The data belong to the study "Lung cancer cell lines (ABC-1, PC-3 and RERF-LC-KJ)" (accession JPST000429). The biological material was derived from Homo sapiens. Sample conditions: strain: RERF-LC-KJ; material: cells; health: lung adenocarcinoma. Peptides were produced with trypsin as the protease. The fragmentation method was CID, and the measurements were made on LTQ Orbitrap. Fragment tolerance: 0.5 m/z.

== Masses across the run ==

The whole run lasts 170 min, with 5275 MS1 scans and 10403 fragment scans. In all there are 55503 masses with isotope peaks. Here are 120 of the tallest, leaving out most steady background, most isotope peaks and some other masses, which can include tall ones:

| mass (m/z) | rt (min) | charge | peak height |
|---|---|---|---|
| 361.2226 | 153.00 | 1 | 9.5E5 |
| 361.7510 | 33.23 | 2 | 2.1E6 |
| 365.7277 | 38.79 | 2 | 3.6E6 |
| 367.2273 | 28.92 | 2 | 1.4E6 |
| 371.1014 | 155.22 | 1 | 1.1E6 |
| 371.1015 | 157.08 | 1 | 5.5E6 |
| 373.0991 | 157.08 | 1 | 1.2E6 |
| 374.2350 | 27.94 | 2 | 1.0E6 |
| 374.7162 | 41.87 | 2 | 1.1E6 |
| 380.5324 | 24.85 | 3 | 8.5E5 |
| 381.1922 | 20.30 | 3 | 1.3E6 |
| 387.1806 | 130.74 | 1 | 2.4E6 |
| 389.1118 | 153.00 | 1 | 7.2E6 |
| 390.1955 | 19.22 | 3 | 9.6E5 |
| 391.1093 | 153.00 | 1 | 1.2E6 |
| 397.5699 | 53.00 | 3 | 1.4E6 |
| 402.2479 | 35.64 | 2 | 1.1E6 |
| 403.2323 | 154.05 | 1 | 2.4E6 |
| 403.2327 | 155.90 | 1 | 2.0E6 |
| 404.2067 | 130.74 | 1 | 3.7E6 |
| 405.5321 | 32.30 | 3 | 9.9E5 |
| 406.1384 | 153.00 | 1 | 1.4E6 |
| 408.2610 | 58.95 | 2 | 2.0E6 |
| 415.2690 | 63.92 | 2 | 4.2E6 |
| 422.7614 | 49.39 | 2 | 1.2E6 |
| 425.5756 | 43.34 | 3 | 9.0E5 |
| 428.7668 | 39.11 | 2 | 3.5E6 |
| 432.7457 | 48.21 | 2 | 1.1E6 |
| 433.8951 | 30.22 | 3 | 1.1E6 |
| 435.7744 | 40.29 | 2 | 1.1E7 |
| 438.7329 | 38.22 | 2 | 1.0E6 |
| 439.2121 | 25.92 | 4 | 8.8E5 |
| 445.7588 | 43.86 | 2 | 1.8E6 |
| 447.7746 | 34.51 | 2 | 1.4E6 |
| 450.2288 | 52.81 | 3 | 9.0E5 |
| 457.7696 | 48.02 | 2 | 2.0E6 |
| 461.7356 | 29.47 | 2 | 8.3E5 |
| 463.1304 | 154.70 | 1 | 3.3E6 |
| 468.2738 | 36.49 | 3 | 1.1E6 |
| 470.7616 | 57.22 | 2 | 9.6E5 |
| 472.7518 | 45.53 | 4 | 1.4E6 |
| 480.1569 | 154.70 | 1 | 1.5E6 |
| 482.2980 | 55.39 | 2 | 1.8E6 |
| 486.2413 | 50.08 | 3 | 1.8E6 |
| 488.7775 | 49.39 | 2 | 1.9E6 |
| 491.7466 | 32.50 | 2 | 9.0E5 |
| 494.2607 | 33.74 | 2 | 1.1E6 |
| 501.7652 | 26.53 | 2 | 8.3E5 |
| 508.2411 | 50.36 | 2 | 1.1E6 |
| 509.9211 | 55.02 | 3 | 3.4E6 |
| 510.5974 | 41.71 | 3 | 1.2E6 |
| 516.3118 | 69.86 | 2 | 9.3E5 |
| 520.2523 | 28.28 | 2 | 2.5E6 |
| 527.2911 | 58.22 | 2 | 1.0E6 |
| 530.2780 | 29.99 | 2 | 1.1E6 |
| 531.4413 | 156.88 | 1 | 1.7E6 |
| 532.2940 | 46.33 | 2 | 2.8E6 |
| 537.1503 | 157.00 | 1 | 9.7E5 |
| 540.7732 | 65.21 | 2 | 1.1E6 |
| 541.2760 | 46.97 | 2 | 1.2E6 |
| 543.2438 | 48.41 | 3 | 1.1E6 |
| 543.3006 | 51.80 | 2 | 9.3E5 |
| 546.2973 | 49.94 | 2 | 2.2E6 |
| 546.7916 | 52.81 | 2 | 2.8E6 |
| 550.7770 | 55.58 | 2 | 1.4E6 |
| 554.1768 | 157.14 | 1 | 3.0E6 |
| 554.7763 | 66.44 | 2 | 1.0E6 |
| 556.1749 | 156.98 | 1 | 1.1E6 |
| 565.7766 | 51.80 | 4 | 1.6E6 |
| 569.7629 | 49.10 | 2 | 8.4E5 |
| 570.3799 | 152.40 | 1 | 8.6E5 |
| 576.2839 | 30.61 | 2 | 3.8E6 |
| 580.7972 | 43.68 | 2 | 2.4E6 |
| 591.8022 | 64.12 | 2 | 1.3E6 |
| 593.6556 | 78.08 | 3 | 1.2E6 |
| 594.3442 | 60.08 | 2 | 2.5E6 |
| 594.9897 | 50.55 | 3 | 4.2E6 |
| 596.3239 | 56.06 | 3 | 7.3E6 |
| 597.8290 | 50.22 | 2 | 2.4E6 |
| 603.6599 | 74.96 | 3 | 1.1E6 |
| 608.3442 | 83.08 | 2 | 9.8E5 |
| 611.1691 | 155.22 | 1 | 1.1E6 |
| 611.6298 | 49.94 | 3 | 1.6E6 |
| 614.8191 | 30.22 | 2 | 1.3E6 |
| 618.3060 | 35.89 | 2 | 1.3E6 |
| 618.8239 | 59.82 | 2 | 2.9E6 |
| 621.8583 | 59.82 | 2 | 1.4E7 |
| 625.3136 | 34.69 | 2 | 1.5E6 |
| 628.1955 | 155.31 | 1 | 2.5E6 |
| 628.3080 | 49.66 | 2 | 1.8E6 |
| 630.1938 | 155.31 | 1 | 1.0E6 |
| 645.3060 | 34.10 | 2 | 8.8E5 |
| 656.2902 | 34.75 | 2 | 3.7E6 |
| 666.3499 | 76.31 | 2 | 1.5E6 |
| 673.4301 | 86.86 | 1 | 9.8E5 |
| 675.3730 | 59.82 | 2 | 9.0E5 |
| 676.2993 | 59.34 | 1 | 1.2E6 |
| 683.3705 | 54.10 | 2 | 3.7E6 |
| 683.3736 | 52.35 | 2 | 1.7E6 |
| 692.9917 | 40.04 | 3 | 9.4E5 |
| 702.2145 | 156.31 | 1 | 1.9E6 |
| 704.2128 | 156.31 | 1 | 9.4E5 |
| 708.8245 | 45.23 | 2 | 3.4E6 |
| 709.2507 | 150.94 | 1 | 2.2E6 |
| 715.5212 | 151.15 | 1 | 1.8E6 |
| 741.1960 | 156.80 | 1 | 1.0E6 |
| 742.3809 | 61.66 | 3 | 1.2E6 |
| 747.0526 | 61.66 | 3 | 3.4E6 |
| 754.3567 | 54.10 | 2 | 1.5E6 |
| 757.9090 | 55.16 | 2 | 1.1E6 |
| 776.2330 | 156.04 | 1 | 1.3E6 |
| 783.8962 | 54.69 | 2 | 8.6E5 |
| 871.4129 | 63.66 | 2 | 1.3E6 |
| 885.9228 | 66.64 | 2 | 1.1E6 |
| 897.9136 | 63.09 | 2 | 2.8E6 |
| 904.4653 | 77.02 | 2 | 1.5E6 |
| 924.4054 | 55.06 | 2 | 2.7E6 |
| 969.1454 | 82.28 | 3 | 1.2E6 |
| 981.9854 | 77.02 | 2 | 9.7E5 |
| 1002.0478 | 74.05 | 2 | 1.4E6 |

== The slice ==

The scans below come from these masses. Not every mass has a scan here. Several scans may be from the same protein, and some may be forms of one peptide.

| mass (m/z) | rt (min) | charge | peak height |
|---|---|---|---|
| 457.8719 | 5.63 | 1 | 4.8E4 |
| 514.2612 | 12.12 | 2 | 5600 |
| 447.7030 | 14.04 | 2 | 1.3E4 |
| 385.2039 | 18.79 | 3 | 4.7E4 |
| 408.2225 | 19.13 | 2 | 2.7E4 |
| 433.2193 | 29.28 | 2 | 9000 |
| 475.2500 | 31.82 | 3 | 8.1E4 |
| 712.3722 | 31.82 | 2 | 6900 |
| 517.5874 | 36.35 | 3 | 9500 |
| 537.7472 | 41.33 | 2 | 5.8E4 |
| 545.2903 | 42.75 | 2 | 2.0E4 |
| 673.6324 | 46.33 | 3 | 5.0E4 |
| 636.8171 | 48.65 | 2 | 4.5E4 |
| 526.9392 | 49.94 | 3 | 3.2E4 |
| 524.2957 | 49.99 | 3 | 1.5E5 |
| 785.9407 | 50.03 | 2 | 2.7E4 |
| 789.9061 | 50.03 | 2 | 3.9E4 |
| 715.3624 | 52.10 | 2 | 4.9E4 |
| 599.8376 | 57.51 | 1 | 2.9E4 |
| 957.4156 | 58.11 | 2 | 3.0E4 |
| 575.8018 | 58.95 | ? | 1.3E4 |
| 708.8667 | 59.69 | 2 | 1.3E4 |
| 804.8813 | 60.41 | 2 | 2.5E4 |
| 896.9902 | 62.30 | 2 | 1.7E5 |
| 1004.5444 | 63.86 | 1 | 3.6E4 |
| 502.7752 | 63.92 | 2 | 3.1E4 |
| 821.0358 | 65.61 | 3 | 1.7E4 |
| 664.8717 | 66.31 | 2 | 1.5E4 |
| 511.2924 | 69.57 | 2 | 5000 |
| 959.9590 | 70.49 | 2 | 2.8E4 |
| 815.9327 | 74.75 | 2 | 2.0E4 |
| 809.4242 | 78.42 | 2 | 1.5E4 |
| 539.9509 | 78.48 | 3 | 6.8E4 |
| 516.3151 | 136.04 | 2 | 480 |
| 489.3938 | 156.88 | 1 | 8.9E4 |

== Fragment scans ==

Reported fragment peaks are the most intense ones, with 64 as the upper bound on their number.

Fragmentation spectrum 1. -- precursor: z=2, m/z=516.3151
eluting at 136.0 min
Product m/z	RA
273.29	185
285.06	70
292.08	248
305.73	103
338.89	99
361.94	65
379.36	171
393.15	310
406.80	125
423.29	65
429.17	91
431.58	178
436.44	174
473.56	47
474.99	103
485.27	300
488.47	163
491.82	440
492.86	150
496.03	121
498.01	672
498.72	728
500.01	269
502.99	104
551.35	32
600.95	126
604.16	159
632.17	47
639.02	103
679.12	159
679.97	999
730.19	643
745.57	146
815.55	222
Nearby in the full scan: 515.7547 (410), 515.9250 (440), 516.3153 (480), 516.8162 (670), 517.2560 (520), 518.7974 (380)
First choice: TLSEGIKRK
Certainty: 90%
Protein: ABC-type organic anion transporter ABCA8 (ABCA8, O94911) (or a close relative)
Explained peaks:
mz,ion
730.19,y6

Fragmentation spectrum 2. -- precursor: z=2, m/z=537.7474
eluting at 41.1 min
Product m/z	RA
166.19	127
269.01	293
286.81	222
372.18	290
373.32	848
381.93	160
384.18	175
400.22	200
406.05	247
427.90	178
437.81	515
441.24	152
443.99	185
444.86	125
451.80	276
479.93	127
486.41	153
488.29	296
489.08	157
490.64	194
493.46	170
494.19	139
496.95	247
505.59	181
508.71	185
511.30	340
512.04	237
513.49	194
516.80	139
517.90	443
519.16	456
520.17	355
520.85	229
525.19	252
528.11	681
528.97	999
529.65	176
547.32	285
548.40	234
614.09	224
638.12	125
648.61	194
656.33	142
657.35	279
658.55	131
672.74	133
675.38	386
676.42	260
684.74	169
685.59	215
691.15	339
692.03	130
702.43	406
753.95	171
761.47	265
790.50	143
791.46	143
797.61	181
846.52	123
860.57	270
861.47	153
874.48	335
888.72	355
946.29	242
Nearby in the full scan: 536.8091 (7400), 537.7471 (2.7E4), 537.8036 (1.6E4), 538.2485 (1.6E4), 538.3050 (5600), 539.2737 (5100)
First choice: ITQGQFDEH
Certainty: 90%
Protein: Creatine kinase S-type, mitochondrial (CKMT2, P17540)
Explained peaks:
mz,ion
547.32,y4
675.38,y5
860.57,y7
790.50,b7
400.22,y3 or b4
657.35,b6-H2O or y5-H2O
528.97,prec-H2O²⁺
861.47,y7 isotope

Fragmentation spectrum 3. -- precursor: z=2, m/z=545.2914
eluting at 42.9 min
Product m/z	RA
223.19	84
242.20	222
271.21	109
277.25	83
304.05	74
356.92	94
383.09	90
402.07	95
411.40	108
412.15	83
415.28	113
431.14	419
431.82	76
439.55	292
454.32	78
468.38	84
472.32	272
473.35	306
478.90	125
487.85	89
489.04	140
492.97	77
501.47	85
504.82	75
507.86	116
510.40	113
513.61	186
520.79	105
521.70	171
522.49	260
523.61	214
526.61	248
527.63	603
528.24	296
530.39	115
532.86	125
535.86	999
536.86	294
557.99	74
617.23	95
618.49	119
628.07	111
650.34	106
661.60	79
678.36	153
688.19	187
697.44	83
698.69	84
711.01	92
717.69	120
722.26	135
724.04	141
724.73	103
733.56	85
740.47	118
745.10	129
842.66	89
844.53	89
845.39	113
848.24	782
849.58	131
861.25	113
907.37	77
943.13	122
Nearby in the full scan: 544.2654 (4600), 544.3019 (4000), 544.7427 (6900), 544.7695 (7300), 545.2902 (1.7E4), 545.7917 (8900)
First choice: LQDM(+15.99)LANLR
Certainty: 98%
Protein: Striatin (STRN, O43815)
Explained peaks:
mz,ion
402.07,y3
473.35,y4
733.56,y6
848.24,y7
242.20,b2
617.23,b5
688.19,b6
535.86,prec-H2O²⁺

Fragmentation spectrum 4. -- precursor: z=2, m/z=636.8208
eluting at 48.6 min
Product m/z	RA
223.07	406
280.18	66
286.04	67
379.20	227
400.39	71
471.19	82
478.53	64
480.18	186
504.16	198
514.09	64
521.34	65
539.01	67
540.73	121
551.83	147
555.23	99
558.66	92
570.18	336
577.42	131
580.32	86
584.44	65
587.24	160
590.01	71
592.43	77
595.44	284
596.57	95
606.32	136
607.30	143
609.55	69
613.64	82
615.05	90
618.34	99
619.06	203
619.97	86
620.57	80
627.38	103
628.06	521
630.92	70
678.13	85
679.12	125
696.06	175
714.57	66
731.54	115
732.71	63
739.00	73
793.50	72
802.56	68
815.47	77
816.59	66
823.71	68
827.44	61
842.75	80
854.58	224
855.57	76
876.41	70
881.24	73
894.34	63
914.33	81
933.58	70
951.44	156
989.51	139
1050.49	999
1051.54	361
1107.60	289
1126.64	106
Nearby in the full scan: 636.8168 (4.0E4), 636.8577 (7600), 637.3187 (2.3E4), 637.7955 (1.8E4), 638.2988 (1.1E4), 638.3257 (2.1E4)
First choice: NLLHVTDTGVGM(+15.99)
Certainty: 99%
Protein: Endoplasmin (HSP90B1, P14625)
Explained peaks:
mz,ion
223.07,y2
379.20,y4
480.18,y5
577.42,b5
793.50,b7
894.34,b8
951.44,b9
1050.49,b10
1107.60,b11
876.41,b8-H2O
933.58,b9-H2O
628.06,prec-H2O²⁺
1051.54,b10 isotope

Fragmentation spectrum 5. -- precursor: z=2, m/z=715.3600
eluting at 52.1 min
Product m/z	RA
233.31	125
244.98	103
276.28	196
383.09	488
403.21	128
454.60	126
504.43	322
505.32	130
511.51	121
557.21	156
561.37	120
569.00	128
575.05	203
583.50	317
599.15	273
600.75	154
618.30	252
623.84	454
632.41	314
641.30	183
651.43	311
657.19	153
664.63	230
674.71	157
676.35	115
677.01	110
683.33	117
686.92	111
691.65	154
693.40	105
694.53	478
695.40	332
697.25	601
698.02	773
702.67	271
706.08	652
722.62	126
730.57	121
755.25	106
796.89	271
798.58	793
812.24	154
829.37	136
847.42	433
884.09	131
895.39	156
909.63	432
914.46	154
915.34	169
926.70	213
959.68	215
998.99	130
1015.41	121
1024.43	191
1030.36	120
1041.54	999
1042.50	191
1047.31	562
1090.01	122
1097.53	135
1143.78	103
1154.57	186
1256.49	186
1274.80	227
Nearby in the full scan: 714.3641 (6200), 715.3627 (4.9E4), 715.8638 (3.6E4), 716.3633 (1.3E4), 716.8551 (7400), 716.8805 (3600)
First choice: GAFIDQSQSLNIH
Certainty: 99%
Protein: Ribonucleoside-diphosphate reductase large subunit (RRM1, P23921)
Explained peaks:
mz,ion
383.09,y3
583.50,y5
798.58,y7
926.70,y8
1041.54,y9
1154.57,y10
651.43,y11²⁺
686.92,y12²⁺
276.28,b3
504.43,b5
632.41,b6
847.42,b8
1274.80,b12
693.40,y6-H2O
829.37,b8-H2O
1143.78,b11-H2O
706.08,prec-H2O²⁺
505.32,b5 isotope
1042.50,y9 isotope

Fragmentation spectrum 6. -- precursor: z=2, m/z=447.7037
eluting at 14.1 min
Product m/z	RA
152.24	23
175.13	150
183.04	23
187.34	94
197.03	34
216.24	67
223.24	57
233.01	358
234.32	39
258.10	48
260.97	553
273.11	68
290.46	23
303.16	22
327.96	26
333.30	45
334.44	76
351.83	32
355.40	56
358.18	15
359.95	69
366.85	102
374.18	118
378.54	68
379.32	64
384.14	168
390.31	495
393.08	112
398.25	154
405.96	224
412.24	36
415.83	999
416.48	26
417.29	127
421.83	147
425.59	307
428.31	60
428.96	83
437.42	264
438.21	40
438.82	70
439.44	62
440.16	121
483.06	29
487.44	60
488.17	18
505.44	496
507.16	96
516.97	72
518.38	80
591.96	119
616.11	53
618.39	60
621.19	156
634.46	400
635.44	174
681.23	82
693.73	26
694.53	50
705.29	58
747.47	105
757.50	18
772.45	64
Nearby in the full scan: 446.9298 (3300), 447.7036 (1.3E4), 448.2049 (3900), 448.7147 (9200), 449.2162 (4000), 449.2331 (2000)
First choice: M(+15.99)LEDSQR
Certainty: 99%
Protein: Pyridoxal-dependent decarboxylase domain-containing protein 1 (PDXDC1, Q6P996) (or a close relative)
Explained peaks:
mz,ion
175.13,y1
303.16,y2
505.44,y4
634.46,y5
747.47,y6
260.97,b2
233.01,a2
390.31,y3 or b3
635.44,y5 isotope

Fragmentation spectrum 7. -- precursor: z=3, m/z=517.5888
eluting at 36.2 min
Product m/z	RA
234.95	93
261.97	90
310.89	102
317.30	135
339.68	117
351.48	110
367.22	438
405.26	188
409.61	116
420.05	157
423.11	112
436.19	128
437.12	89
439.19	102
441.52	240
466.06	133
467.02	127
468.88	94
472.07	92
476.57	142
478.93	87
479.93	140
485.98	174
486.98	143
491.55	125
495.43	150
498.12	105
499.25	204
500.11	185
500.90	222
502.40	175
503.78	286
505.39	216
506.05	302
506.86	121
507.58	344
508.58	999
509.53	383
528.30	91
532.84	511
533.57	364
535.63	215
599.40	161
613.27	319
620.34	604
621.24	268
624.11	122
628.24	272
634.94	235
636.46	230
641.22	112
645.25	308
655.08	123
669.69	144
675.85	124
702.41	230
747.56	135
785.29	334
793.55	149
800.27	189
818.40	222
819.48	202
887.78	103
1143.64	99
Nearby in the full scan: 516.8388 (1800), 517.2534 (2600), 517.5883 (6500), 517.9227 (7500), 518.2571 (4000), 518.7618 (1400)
First choice: SGGDKPYLISGADDR
Certainty: 99%
Protein: Coatomer subunit beta' (COPB2, P35606)
Explained peaks:
mz,ion
405.26,y3
533.57,y5
620.34,y6
310.89,y6²⁺
367.22,y7²⁺
505.39,y9²⁺
317.30,b4
818.40,b8
409.61,b8²⁺
500.90,b10-H2O²⁺
621.24,y6 isotope

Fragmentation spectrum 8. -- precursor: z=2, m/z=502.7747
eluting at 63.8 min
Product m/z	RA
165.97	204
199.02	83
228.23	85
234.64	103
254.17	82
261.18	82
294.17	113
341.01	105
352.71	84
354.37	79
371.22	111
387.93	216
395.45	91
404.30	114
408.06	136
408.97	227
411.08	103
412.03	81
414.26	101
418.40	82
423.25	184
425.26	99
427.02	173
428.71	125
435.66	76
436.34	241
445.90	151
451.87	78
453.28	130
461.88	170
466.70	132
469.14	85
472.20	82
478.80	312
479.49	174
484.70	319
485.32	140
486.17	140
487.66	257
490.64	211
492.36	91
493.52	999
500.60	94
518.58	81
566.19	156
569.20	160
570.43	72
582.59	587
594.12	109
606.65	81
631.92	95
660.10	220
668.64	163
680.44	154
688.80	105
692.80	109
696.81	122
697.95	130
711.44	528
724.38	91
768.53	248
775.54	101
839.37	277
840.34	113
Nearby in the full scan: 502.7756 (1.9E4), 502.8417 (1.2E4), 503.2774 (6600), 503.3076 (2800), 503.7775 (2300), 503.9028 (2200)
First choice: VIQQLEGAF
Certainty: 99%
Protein: Glutamine--fructose-6-phosphate aminotransferase [isomerizing] 1 (GFPT1, Q06210) (or a close relative)
Explained peaks:
mz,ion
165.97,y1
294.17,y3
423.25,y4
582.59,b5
711.44,b6
768.53,b7
839.37,b8
493.52,prec-H2O²⁺
840.34,b8 isotope

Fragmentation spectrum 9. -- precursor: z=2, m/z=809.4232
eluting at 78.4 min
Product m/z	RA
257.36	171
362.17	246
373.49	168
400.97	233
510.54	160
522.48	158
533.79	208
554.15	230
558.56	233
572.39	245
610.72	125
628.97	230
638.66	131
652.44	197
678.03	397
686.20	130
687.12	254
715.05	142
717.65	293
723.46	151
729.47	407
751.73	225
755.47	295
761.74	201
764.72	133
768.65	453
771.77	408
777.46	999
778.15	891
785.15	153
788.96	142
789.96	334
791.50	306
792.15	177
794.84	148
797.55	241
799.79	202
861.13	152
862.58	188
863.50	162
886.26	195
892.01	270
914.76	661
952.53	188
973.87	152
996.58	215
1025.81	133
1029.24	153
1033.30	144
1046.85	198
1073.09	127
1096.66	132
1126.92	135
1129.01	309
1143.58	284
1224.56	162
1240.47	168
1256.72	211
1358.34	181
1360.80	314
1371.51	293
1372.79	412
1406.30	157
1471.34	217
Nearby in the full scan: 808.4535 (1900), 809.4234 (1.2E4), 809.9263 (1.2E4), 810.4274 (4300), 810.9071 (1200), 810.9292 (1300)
First choice: M(+15.99)VDLNDYLQHILK
Certainty: 99%
Protein: Coatomer subunit beta (COPB1, P53618)
Explained peaks:
mz,ion
373.49,y3
510.54,y4
751.73,y6
914.76,y7
1143.58,y9
1256.72,y10
628.97,y10²⁺
1371.51,y11
362.17,b3
572.39,y9²⁺ or b5-NH3

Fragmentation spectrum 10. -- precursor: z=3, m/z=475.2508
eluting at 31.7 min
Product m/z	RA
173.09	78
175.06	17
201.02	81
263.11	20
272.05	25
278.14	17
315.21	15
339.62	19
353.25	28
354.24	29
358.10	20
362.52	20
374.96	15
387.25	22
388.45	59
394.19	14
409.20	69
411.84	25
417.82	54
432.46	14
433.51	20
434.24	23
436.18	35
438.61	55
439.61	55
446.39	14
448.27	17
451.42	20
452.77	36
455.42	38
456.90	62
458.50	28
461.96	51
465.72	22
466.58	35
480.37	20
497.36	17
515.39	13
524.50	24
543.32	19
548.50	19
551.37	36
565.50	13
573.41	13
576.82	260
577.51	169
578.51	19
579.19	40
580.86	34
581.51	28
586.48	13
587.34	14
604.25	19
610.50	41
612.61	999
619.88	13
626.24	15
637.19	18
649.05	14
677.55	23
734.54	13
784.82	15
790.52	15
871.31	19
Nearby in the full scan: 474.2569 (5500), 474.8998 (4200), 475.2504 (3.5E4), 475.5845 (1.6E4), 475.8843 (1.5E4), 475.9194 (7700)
First choice: TAVDTVFRFDPR
Certainty: 90%
Protein: Kelch-like protein 9 (KLHL9, Q9P2J3) (or a close relative)
Explained peaks:
mz,ion
173.09,b2
576.82,y9²⁺ or b10²⁺

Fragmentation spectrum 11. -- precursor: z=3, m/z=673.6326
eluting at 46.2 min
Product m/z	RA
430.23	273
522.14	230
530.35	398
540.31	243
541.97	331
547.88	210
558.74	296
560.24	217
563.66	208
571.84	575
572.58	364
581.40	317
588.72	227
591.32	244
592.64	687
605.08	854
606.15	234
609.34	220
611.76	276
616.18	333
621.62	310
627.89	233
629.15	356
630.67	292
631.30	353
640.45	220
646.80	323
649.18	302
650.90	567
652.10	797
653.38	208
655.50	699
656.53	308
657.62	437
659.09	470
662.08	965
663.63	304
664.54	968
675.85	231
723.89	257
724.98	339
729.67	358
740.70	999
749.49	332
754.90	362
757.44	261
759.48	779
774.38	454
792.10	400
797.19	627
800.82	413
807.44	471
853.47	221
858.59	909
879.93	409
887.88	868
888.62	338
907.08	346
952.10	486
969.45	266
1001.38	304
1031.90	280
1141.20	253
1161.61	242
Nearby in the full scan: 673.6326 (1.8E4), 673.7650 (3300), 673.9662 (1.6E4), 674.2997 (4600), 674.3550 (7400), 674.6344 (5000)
First choice: DELM(+15.99)QHM(+15.99)DEVNDELIR
Certainty: 90%
Protein: Epidermal growth factor receptor kinase substrate 8-like protein 2 (EPS8L2, Q9H6S3)
Explained peaks:
mz,ion
530.35,y4
759.48,y6
858.59,y7
887.88,y14²⁺
592.64,y14³⁺
1161.61,b9
581.40,b9²⁺
630.67,b10²⁺

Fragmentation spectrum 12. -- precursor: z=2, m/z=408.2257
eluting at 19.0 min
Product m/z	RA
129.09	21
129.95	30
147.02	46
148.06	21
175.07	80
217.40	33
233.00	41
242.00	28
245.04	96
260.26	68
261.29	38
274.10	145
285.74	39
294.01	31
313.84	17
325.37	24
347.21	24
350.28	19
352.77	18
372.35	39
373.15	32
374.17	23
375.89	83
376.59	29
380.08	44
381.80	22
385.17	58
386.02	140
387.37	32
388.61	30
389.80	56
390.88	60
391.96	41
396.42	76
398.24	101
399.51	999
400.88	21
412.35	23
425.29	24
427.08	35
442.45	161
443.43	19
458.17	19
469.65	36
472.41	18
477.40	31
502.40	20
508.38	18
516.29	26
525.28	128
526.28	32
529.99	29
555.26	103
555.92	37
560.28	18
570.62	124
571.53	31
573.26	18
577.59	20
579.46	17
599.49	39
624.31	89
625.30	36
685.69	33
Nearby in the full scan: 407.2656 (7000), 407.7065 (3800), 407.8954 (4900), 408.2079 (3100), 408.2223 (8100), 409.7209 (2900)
First choice: M(+15.99)IHGTIK
Certainty: 55%
Protein: Condensin-2 complex subunit G2 (NCAPG2, Q86XI2), if the peptide is right
Explained peaks:
mz,ion
147.02,y1
260.26,y2
555.26,y5
398.24,b3
399.51,prec-H2O²⁺

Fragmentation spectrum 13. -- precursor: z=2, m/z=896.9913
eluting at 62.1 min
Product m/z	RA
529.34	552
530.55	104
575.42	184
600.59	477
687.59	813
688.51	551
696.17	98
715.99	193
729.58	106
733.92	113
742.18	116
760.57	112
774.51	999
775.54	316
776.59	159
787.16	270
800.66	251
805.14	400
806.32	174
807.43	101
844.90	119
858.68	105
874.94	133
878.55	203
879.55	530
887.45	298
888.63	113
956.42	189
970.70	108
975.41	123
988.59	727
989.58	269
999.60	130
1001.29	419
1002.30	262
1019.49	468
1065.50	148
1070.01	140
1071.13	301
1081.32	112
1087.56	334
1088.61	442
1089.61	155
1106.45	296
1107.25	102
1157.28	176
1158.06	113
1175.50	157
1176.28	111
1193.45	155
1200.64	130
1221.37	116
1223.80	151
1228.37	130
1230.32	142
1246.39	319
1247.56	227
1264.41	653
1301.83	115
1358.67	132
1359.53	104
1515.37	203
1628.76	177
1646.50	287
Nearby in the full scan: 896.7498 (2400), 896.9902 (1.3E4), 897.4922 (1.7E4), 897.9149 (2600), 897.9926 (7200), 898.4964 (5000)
First choice: YEAAGTLVTLSSAPTAIK
Certainty: 99%
Protein: Coatomer subunit beta (COPB1, P53618)
Explained peaks:
mz,ion
529.34,y5
687.59,y7
774.51,y8
887.45,y9
988.59,y10
1087.56,y11
1200.64,y12
1301.83,y13
1358.67,y14
805.14,b8
1019.49,b10
1106.45,b11
1193.45,b12
1264.41,b13
1175.50,b12-H2O
1628.76,b17-H2O
600.59,y6 or y12²⁺
775.54,y8 isotope
806.32,b8 isotope
888.63,y9 isotope
989.58,y10 isotope
1107.25,b11 isotope
1359.53,y14 isotope

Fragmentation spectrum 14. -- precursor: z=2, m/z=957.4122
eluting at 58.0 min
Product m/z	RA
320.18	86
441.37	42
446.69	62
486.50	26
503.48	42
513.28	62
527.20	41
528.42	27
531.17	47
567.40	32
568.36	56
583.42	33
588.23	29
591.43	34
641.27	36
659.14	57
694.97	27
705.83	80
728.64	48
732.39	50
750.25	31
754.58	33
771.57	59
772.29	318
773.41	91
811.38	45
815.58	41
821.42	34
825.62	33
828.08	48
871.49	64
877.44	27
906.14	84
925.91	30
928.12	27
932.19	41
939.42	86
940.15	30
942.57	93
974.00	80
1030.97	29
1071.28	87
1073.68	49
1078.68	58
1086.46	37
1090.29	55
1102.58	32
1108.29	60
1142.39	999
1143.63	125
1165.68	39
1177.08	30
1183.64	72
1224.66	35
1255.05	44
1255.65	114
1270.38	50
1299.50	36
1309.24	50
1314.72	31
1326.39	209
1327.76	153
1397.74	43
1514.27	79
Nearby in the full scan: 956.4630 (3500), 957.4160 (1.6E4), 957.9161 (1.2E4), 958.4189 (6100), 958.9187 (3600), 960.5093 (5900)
First choice: DDSQAAAIAENNNSIM(+15.99)SF
Certainty: 99%
Protein: Breast carcinoma-amplified sequence 1 (BCAS1, O75363)
Explained peaks:
mz,ion
513.28,y4
828.08,y7
942.57,y8
1071.28,y9
1142.39,y10
1255.65,y11
1326.39,y12
1397.74,y13
588.23,b6
659.14,b7
772.29,b8
1086.46,b11
811.38,y7-NH3
641.27,b7-H2O
773.41,b8 isotope

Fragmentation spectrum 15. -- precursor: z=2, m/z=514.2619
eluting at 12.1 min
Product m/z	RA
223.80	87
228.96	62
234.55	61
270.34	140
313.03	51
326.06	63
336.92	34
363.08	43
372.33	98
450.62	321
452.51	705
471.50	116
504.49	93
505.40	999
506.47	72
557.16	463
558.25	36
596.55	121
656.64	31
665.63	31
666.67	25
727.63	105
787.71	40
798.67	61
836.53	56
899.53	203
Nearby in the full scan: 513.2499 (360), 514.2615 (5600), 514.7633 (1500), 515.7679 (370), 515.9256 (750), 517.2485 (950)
First choice: AGTAAVGHTDK
Certainty: 99%
Protein: Pyridoxal-dependent decarboxylase domain-containing protein 1 (PDXDC1, Q6P996) (or a close relative)
Explained peaks:
mz,ion
557.16,y5
656.64,y6
727.63,y7
798.67,y8
899.53,y9
450.62,y9²⁺
372.33,b5
471.50,b6
665.63,b8
270.34,y5-H2O²⁺
505.40,prec-H2O²⁺
558.25,y5 isotope

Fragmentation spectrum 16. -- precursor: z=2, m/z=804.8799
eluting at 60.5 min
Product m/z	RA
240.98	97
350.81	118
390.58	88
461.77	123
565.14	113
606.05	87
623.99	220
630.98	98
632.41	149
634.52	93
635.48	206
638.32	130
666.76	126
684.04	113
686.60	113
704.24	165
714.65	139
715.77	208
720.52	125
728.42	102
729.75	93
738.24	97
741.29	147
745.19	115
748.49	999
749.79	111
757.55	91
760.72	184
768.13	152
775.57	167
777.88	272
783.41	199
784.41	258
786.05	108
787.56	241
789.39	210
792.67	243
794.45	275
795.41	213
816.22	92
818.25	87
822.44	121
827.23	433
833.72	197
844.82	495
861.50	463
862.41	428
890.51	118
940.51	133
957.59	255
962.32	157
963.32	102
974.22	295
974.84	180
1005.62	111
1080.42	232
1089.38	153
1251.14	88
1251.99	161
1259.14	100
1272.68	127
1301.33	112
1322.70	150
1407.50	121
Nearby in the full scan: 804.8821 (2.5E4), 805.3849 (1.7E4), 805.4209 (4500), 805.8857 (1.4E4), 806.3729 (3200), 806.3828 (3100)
First choice: NSGVNYLILDDDDR
Certainty: 99%
Protein: Breast cancer anti-estrogen resistance protein 3 (BCAR3, O75815)
Explained peaks:
mz,ion
861.50,y7
1251.99,y10
635.48,b6 or y5
748.49,y6 or b7
957.59,b9-NH3 or y8-NH3
974.84,b9 or y8

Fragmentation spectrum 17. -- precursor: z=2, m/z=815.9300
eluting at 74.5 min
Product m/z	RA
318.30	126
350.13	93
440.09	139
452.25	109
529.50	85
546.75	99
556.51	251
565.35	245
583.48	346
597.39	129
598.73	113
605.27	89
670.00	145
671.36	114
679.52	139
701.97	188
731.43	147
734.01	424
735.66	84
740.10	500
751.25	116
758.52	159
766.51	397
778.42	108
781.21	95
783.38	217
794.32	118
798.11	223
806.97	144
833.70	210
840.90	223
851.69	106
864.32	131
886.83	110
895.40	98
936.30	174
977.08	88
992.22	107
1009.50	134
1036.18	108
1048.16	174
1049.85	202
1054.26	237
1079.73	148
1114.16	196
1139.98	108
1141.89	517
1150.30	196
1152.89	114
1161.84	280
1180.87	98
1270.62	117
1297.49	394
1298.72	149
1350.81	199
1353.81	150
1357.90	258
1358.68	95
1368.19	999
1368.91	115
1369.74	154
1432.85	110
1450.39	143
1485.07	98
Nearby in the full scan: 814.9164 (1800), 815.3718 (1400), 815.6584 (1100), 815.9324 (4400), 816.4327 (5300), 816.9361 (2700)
First choice: no confident match

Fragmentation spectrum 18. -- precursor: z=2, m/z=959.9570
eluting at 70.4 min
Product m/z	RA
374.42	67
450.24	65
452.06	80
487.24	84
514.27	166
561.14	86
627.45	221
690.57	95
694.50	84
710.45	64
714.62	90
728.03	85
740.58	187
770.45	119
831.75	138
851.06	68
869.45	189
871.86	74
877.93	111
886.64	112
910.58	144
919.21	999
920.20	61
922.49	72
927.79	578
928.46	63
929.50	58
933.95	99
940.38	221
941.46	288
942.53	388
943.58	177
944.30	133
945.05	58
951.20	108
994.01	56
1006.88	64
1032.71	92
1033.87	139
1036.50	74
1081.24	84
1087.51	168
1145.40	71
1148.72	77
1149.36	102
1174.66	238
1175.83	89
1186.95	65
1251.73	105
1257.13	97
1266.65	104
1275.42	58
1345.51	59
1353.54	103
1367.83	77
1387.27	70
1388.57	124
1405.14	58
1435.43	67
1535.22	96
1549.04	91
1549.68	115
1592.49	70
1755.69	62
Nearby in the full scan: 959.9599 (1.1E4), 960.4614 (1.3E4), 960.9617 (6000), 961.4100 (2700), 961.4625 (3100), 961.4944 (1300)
First choice: QQLNNM(+15.99)SFAEIIM(+15.99)GYK
Certainty: 99%
Protein: Signal transducer and activator of transcription 3 (STAT3, P40763)
Explained peaks:
mz,ion
514.27,y4
627.45,y5
740.58,y6
869.45,y7
940.38,y8
1087.51,y9
1174.66,y10
1549.68,y13
922.49,y8-H2O
1275.42,b11-NH3
1388.57,b12-NH3
1755.69,b15-NH3
951.20,prec-H2O²⁺
1175.83,y10 isotope

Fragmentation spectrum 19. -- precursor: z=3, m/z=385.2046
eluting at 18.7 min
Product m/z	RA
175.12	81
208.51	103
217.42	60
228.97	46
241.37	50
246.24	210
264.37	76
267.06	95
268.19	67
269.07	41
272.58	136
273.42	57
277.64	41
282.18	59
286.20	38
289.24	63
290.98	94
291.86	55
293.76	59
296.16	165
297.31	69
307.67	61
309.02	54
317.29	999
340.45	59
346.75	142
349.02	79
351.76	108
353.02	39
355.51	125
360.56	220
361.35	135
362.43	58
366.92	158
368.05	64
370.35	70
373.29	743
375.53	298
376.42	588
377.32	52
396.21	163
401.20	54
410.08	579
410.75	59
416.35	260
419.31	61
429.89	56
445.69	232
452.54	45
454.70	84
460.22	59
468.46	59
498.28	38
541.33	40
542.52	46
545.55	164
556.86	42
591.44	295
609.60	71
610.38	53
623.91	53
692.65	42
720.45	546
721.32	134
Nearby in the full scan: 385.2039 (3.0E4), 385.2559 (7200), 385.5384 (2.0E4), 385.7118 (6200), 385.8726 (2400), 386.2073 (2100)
First choice: ERPPEEVAAR
Certainty: 80%
Other candidates: KTSQSTSVSTK 15%
Different peptides fit this precursor.
Explained peaks under the best match:
mz,ion
175.12,y1
246.24,y2
317.29,y3
416.35,y4
545.55,y5
286.20,b2
454.70,b8²⁺
591.44,b5-H2O
720.45,b6-H2O
721.32,b6-H2O isotope

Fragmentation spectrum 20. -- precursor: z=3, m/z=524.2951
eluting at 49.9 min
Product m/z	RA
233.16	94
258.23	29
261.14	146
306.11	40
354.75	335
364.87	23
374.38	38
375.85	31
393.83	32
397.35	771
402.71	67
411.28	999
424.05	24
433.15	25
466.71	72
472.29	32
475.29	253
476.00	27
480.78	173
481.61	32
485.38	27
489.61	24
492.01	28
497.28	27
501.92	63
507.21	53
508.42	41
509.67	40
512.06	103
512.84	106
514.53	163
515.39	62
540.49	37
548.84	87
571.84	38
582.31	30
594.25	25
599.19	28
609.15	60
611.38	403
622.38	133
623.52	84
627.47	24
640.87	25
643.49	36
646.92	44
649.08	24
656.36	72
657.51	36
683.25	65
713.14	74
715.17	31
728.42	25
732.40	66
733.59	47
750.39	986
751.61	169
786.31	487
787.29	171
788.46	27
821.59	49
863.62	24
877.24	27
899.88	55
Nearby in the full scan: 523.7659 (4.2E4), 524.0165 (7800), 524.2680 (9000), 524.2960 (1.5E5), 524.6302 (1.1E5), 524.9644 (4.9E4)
First choice: TRPAANPIQFTLNK
Certainty: 99%
Protein: Ribonucleoside-diphosphate reductase large subunit (RRM1, P23921)
Explained peaks:
mz,ion
261.14,y2
475.29,y4
622.38,y5
750.39,y6
480.78,y8²⁺
258.23,b2
497.28,b5
611.38,b6
354.75,b7²⁺
821.59,b8
411.28,b8²⁺
548.84,b10²⁺
732.40,y6-H2O
594.25,b6-NH3

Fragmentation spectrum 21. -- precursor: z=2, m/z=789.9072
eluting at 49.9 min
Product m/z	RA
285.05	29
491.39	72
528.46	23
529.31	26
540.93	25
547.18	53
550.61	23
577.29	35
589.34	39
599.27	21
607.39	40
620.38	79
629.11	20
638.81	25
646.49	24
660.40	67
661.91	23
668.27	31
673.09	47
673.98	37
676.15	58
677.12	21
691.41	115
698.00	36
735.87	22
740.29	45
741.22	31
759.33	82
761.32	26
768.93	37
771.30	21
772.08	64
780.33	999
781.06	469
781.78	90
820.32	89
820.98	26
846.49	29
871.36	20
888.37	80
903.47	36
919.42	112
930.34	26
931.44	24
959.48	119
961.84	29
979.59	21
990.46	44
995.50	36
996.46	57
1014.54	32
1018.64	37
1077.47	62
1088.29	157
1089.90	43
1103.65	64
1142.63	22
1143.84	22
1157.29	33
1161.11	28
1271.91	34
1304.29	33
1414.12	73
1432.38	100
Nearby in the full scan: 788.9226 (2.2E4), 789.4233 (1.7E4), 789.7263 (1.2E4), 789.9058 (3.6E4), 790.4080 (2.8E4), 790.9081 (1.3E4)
First choice: IAYQLAVEAESEQK
Certainty: 99%
Protein: Coatomer subunit beta' (COPB2, P35606)
Explained peaks:
mz,ion
491.39,y4
620.38,y5
691.41,y6
820.32,y7
919.42,y8
990.46,y9
1103.65,y10
698.00,y12²⁺
589.34,b5
660.40,b6
759.33,b7
888.37,b8
959.48,b9
1088.29,b10
1432.38,b13
871.36,b8-NH3
781.06,prec-H2O²⁺
781.78,prec-NH3²⁺

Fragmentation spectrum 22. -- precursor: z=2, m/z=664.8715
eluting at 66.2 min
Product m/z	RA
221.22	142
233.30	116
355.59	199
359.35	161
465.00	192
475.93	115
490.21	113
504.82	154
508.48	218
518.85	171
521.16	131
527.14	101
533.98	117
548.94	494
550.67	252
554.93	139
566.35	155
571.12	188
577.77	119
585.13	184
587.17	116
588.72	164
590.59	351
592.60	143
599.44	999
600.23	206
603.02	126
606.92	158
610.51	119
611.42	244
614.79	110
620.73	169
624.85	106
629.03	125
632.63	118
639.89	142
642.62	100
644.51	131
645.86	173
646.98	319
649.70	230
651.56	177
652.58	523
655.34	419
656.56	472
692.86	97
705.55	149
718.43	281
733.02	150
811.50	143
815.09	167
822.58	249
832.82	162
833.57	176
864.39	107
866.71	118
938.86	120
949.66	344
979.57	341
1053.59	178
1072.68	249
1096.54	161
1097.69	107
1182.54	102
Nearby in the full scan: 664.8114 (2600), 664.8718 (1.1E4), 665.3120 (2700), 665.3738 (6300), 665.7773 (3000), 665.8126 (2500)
Compared with scan 20, the neutral mass is about 242.14 Da lighter. Shared peaks include that scan's b6 and b10²⁺. Moved by the same mass: scan 20's y4 to 233.30 (y2 here), y6 to 508.48 (y4 here).
First choice: TRPAANPIQFTL
Certainty: 99%
Protein: Ribonucleoside-diphosphate reductase large subunit (RRM1, P23921)
Explained peaks:
mz,ion
233.30,y2
508.48,y4
718.43,y6
611.42,b6
949.66,b9
1096.54,b10
548.94,b10²⁺
599.44,b11²⁺
1097.69,b10 isotope

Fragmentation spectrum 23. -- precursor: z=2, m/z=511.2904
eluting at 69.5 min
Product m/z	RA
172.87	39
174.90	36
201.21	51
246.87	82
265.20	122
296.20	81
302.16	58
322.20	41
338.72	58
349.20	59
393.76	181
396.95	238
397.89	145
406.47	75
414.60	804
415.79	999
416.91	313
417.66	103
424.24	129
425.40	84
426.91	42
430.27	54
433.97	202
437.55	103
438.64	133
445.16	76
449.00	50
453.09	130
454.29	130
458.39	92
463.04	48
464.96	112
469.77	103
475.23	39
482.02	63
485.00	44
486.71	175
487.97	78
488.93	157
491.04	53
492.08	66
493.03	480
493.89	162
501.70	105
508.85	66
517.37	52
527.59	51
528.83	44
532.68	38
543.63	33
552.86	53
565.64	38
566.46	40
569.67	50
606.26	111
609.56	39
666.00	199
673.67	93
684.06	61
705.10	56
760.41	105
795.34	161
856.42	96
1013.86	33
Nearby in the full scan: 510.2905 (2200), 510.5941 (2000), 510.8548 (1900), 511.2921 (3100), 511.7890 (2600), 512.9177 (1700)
First choice: FAHHIIAGR
Certainty: 85%
Protein: Alpha-1,3-mannosyl-glycoprotein 4-beta-N-acetylglucosaminyltransferase C (MGAT4C, Q9UBM8)
Explained peaks:
mz,ion
174.90,y1
415.79,y4
265.20,y5²⁺
666.00,y6
437.55,y8²⁺
493.03,b4
246.87,b4²⁺
606.26,b5
424.24,b8²⁺
464.96,a4
416.91,y4 isotope
493.89,b4 isotope

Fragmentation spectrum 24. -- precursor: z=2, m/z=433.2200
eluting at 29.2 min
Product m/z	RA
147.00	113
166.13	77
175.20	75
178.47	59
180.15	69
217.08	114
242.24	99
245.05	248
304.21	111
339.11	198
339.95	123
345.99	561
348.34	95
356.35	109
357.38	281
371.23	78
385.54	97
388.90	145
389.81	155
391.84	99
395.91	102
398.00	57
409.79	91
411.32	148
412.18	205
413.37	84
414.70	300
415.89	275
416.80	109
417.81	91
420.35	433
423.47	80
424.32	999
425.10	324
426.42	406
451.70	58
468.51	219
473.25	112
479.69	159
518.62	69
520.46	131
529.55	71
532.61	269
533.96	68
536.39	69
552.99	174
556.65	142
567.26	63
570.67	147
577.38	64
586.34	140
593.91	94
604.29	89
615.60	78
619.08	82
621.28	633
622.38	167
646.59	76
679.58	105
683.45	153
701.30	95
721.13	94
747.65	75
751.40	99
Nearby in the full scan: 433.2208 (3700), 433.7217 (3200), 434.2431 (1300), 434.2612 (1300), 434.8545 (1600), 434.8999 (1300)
First choice: DETYPIK
Certainty: 85%
Protein: Polypeptide N-acetylgalactosaminyltransferase 3 (GALNT3, Q14435) (or a close relative)
Explained peaks:
mz,ion
147.00,y1
357.38,y3
520.46,y4
621.28,y5
245.05,b2
345.99,b3
242.24,y2-H2O
604.29,y5-NH3
701.30,b6-H2O
217.08,a2
424.32,prec-H2O²⁺
622.38,y5 isotope

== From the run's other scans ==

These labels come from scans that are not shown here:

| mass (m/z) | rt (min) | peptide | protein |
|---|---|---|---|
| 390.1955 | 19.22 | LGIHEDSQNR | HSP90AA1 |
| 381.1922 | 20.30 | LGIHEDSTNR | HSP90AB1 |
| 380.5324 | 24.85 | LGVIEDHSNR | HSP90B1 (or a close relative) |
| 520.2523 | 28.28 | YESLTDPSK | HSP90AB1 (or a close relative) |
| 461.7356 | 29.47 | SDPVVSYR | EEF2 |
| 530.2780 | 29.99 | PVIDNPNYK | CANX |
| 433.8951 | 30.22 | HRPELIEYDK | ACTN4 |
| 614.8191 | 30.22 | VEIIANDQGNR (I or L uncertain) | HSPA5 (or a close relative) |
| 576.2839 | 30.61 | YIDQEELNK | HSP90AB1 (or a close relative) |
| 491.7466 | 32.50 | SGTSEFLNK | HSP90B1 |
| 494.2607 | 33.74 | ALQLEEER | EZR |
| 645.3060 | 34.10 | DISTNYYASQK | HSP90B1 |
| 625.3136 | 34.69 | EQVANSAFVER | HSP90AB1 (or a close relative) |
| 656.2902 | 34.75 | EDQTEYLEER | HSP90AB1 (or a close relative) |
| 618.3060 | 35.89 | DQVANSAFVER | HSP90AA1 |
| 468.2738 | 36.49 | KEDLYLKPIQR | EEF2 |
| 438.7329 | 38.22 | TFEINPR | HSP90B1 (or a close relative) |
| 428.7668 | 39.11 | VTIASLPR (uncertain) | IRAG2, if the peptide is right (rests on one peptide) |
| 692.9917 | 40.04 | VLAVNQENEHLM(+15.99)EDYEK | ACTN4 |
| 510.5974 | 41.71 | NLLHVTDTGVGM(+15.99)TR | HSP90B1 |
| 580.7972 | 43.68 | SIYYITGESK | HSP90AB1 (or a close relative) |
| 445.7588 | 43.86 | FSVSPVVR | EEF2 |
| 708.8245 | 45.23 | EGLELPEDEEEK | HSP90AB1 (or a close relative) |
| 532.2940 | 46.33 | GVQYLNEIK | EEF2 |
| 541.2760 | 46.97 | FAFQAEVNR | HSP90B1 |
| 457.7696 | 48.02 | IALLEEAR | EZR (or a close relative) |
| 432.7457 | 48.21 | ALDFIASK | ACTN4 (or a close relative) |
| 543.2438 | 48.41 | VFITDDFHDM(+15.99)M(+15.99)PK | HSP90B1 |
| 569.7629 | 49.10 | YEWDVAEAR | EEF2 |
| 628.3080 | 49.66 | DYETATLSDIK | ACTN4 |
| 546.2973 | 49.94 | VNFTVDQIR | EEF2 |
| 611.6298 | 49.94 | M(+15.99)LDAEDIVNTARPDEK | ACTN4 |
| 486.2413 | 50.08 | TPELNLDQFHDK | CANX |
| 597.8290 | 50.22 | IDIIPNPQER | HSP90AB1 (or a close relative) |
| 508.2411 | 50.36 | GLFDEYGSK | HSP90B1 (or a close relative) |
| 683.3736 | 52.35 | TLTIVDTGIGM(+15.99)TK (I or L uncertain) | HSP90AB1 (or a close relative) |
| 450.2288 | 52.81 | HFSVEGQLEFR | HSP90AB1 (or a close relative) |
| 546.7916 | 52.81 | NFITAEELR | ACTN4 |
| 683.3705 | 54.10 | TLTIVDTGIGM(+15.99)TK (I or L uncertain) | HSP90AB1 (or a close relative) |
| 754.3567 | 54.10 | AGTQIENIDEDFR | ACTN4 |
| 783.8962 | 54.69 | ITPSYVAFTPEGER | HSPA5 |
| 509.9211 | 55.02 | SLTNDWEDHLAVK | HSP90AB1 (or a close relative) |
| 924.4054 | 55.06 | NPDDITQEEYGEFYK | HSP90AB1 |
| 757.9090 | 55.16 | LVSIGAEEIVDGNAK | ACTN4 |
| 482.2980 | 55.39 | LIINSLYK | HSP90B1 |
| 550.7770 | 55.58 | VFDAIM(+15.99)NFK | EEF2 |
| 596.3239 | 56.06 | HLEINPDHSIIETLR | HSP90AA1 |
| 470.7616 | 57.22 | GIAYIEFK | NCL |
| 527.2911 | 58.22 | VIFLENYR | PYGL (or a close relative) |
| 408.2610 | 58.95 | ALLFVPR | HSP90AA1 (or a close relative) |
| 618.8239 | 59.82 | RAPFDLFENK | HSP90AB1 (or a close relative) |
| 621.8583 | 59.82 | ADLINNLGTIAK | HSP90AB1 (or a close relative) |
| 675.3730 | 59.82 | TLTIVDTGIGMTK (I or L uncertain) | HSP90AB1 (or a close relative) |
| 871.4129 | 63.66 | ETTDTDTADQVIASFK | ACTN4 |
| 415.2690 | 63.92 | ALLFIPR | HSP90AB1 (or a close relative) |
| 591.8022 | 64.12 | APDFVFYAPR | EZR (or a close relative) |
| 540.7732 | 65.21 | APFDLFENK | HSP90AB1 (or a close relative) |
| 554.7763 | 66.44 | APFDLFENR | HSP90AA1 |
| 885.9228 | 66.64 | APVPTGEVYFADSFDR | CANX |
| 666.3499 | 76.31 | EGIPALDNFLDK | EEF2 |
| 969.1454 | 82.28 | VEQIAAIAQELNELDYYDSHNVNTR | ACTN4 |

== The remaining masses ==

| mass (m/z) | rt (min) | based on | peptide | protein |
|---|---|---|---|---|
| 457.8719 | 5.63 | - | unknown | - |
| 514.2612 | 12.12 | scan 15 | AGTAAVGHTDK | PDXDC1 (or a close relative) |
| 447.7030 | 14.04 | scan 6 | M(+15.99)LEDSQR | PDXDC1 (or a close relative) |
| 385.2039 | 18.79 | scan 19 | ERPPEEVAAR (uncertain) | - |
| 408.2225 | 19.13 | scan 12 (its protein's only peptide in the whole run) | M(+15.99)IHGTIK (uncertain) | NCAPG2, if the peptide is right (rests on one peptide) |
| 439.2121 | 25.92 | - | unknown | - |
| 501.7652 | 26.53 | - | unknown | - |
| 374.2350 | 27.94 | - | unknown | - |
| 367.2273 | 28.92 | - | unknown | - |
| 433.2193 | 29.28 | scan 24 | DETYPIK | GALNT3 (or a close relative) |
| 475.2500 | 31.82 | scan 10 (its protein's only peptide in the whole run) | TAVDTVFRFDPR | KLHL9 (or a close relative) (rests on one peptide) |
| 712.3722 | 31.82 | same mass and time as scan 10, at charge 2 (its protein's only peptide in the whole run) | TAVDTVFRFDPR | KLHL9 (or a close relative) (rests on one peptide) |
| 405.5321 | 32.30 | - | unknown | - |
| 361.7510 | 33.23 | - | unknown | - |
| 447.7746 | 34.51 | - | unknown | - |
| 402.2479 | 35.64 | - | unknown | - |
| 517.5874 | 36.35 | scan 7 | SGGDKPYLISGADDR | COPB2 |
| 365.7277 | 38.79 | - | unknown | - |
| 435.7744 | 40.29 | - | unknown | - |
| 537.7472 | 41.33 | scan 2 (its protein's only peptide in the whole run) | ITQGQFDEH | CKMT2 (rests on one peptide) |
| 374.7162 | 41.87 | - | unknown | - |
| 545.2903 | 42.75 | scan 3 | LQDM(+15.99)LANLR | STRN |
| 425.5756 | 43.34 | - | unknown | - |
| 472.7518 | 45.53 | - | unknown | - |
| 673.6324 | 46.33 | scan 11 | DELM(+15.99)QHM(+15.99)DEVNDELIR | EPS8L2 |
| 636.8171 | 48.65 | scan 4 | NLLHVTDTGVGM(+15.99) | HSP90B1 |
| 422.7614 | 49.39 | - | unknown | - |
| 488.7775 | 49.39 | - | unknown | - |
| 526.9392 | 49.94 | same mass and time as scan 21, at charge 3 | IAYQLAVEAESEQK | COPB2 |
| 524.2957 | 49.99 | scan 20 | TRPAANPIQFTLNK | RRM1 |
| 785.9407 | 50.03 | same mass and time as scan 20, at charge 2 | TRPAANPIQFTLNK | RRM1 |
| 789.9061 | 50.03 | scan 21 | IAYQLAVEAESEQK | COPB2 |
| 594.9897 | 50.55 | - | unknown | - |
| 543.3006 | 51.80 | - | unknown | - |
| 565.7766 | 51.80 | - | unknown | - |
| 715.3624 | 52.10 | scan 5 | GAFIDQSQSLNIH | RRM1 |
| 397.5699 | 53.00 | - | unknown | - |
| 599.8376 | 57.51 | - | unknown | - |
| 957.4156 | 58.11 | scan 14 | DDSQAAAIAENNNSIM(+15.99)SF | BCAS1 |
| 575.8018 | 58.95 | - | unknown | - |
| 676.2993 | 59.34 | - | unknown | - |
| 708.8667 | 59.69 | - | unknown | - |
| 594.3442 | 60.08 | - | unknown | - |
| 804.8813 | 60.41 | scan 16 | NSGVNYLILDDDDR | BCAR3 |
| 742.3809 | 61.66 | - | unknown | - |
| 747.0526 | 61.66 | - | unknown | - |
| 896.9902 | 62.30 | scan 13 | YEAAGTLVTLSSAPTAIK | COPB1 |
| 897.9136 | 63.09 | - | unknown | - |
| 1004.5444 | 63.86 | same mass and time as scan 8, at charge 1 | VIQQLEGAF | GFPT1 (or a close relative) |
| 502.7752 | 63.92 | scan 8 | VIQQLEGAF | GFPT1 (or a close relative) |
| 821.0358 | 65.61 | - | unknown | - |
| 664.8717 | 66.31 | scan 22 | TRPAANPIQFTL | RRM1 |
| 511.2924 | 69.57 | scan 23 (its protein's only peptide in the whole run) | FAHHIIAGR | MGAT4C (rests on one peptide) |
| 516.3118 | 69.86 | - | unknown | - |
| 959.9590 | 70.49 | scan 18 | QQLNNM(+15.99)SFAEIIM(+15.99)GYK | STAT3 |
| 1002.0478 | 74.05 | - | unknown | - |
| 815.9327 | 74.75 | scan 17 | unknown | - |
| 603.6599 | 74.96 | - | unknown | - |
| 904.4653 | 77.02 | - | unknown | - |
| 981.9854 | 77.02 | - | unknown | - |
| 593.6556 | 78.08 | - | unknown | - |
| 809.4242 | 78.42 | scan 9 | M(+15.99)VDLNDYLQHILK | COPB1 |
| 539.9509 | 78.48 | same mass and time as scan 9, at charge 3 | M(+15.99)VDLNDYLQHILK | COPB1 |
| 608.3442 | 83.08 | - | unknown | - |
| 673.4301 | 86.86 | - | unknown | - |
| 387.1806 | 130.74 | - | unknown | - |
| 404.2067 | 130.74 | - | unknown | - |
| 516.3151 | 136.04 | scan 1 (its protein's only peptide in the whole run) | TLSEGIKRK | ABCA8 (or a close relative) (rests on one peptide) |
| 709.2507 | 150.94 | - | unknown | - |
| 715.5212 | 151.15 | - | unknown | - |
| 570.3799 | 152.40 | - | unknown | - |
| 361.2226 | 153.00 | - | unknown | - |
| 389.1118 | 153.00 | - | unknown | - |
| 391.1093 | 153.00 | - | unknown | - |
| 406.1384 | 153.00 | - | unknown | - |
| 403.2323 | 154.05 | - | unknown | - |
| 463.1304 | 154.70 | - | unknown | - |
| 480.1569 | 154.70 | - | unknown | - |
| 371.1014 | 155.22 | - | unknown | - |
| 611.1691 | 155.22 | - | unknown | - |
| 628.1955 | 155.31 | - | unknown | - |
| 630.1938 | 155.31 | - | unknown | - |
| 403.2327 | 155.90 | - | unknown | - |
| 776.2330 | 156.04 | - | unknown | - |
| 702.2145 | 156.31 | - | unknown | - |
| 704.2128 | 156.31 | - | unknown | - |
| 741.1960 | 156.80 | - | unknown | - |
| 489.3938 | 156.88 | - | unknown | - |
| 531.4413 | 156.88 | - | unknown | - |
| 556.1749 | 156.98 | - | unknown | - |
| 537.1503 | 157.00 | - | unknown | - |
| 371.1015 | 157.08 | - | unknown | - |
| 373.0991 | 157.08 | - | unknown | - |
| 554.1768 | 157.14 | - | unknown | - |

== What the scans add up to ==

- Scans 5, 20 and 22: 3 peptides of Ribonucleoside-diphosphate reductase large subunit (RRM1, P23921). These scans cover residues 699-711 and 741-754 of its 792 residues.
- Scans 6 and 15: 2 peptides of Pyridoxal-dependent decarboxylase domain-containing protein 1 (PDXDC1, Q6P996). These scans cover residues 26-32 and 242-252 of its 788 residues. Each could also come from a close relative.
- Scans 7 and 21: 2 peptides of Coatomer subunit beta' (COPB2, P35606). These scans cover residues 195-209 and 656-669 of its 906 residues.
- Scans 9 and 13: 2 peptides of Coatomer subunit beta (COPB1, P53618). These scans cover residues 262-279 and 859-871 of its 953 residues.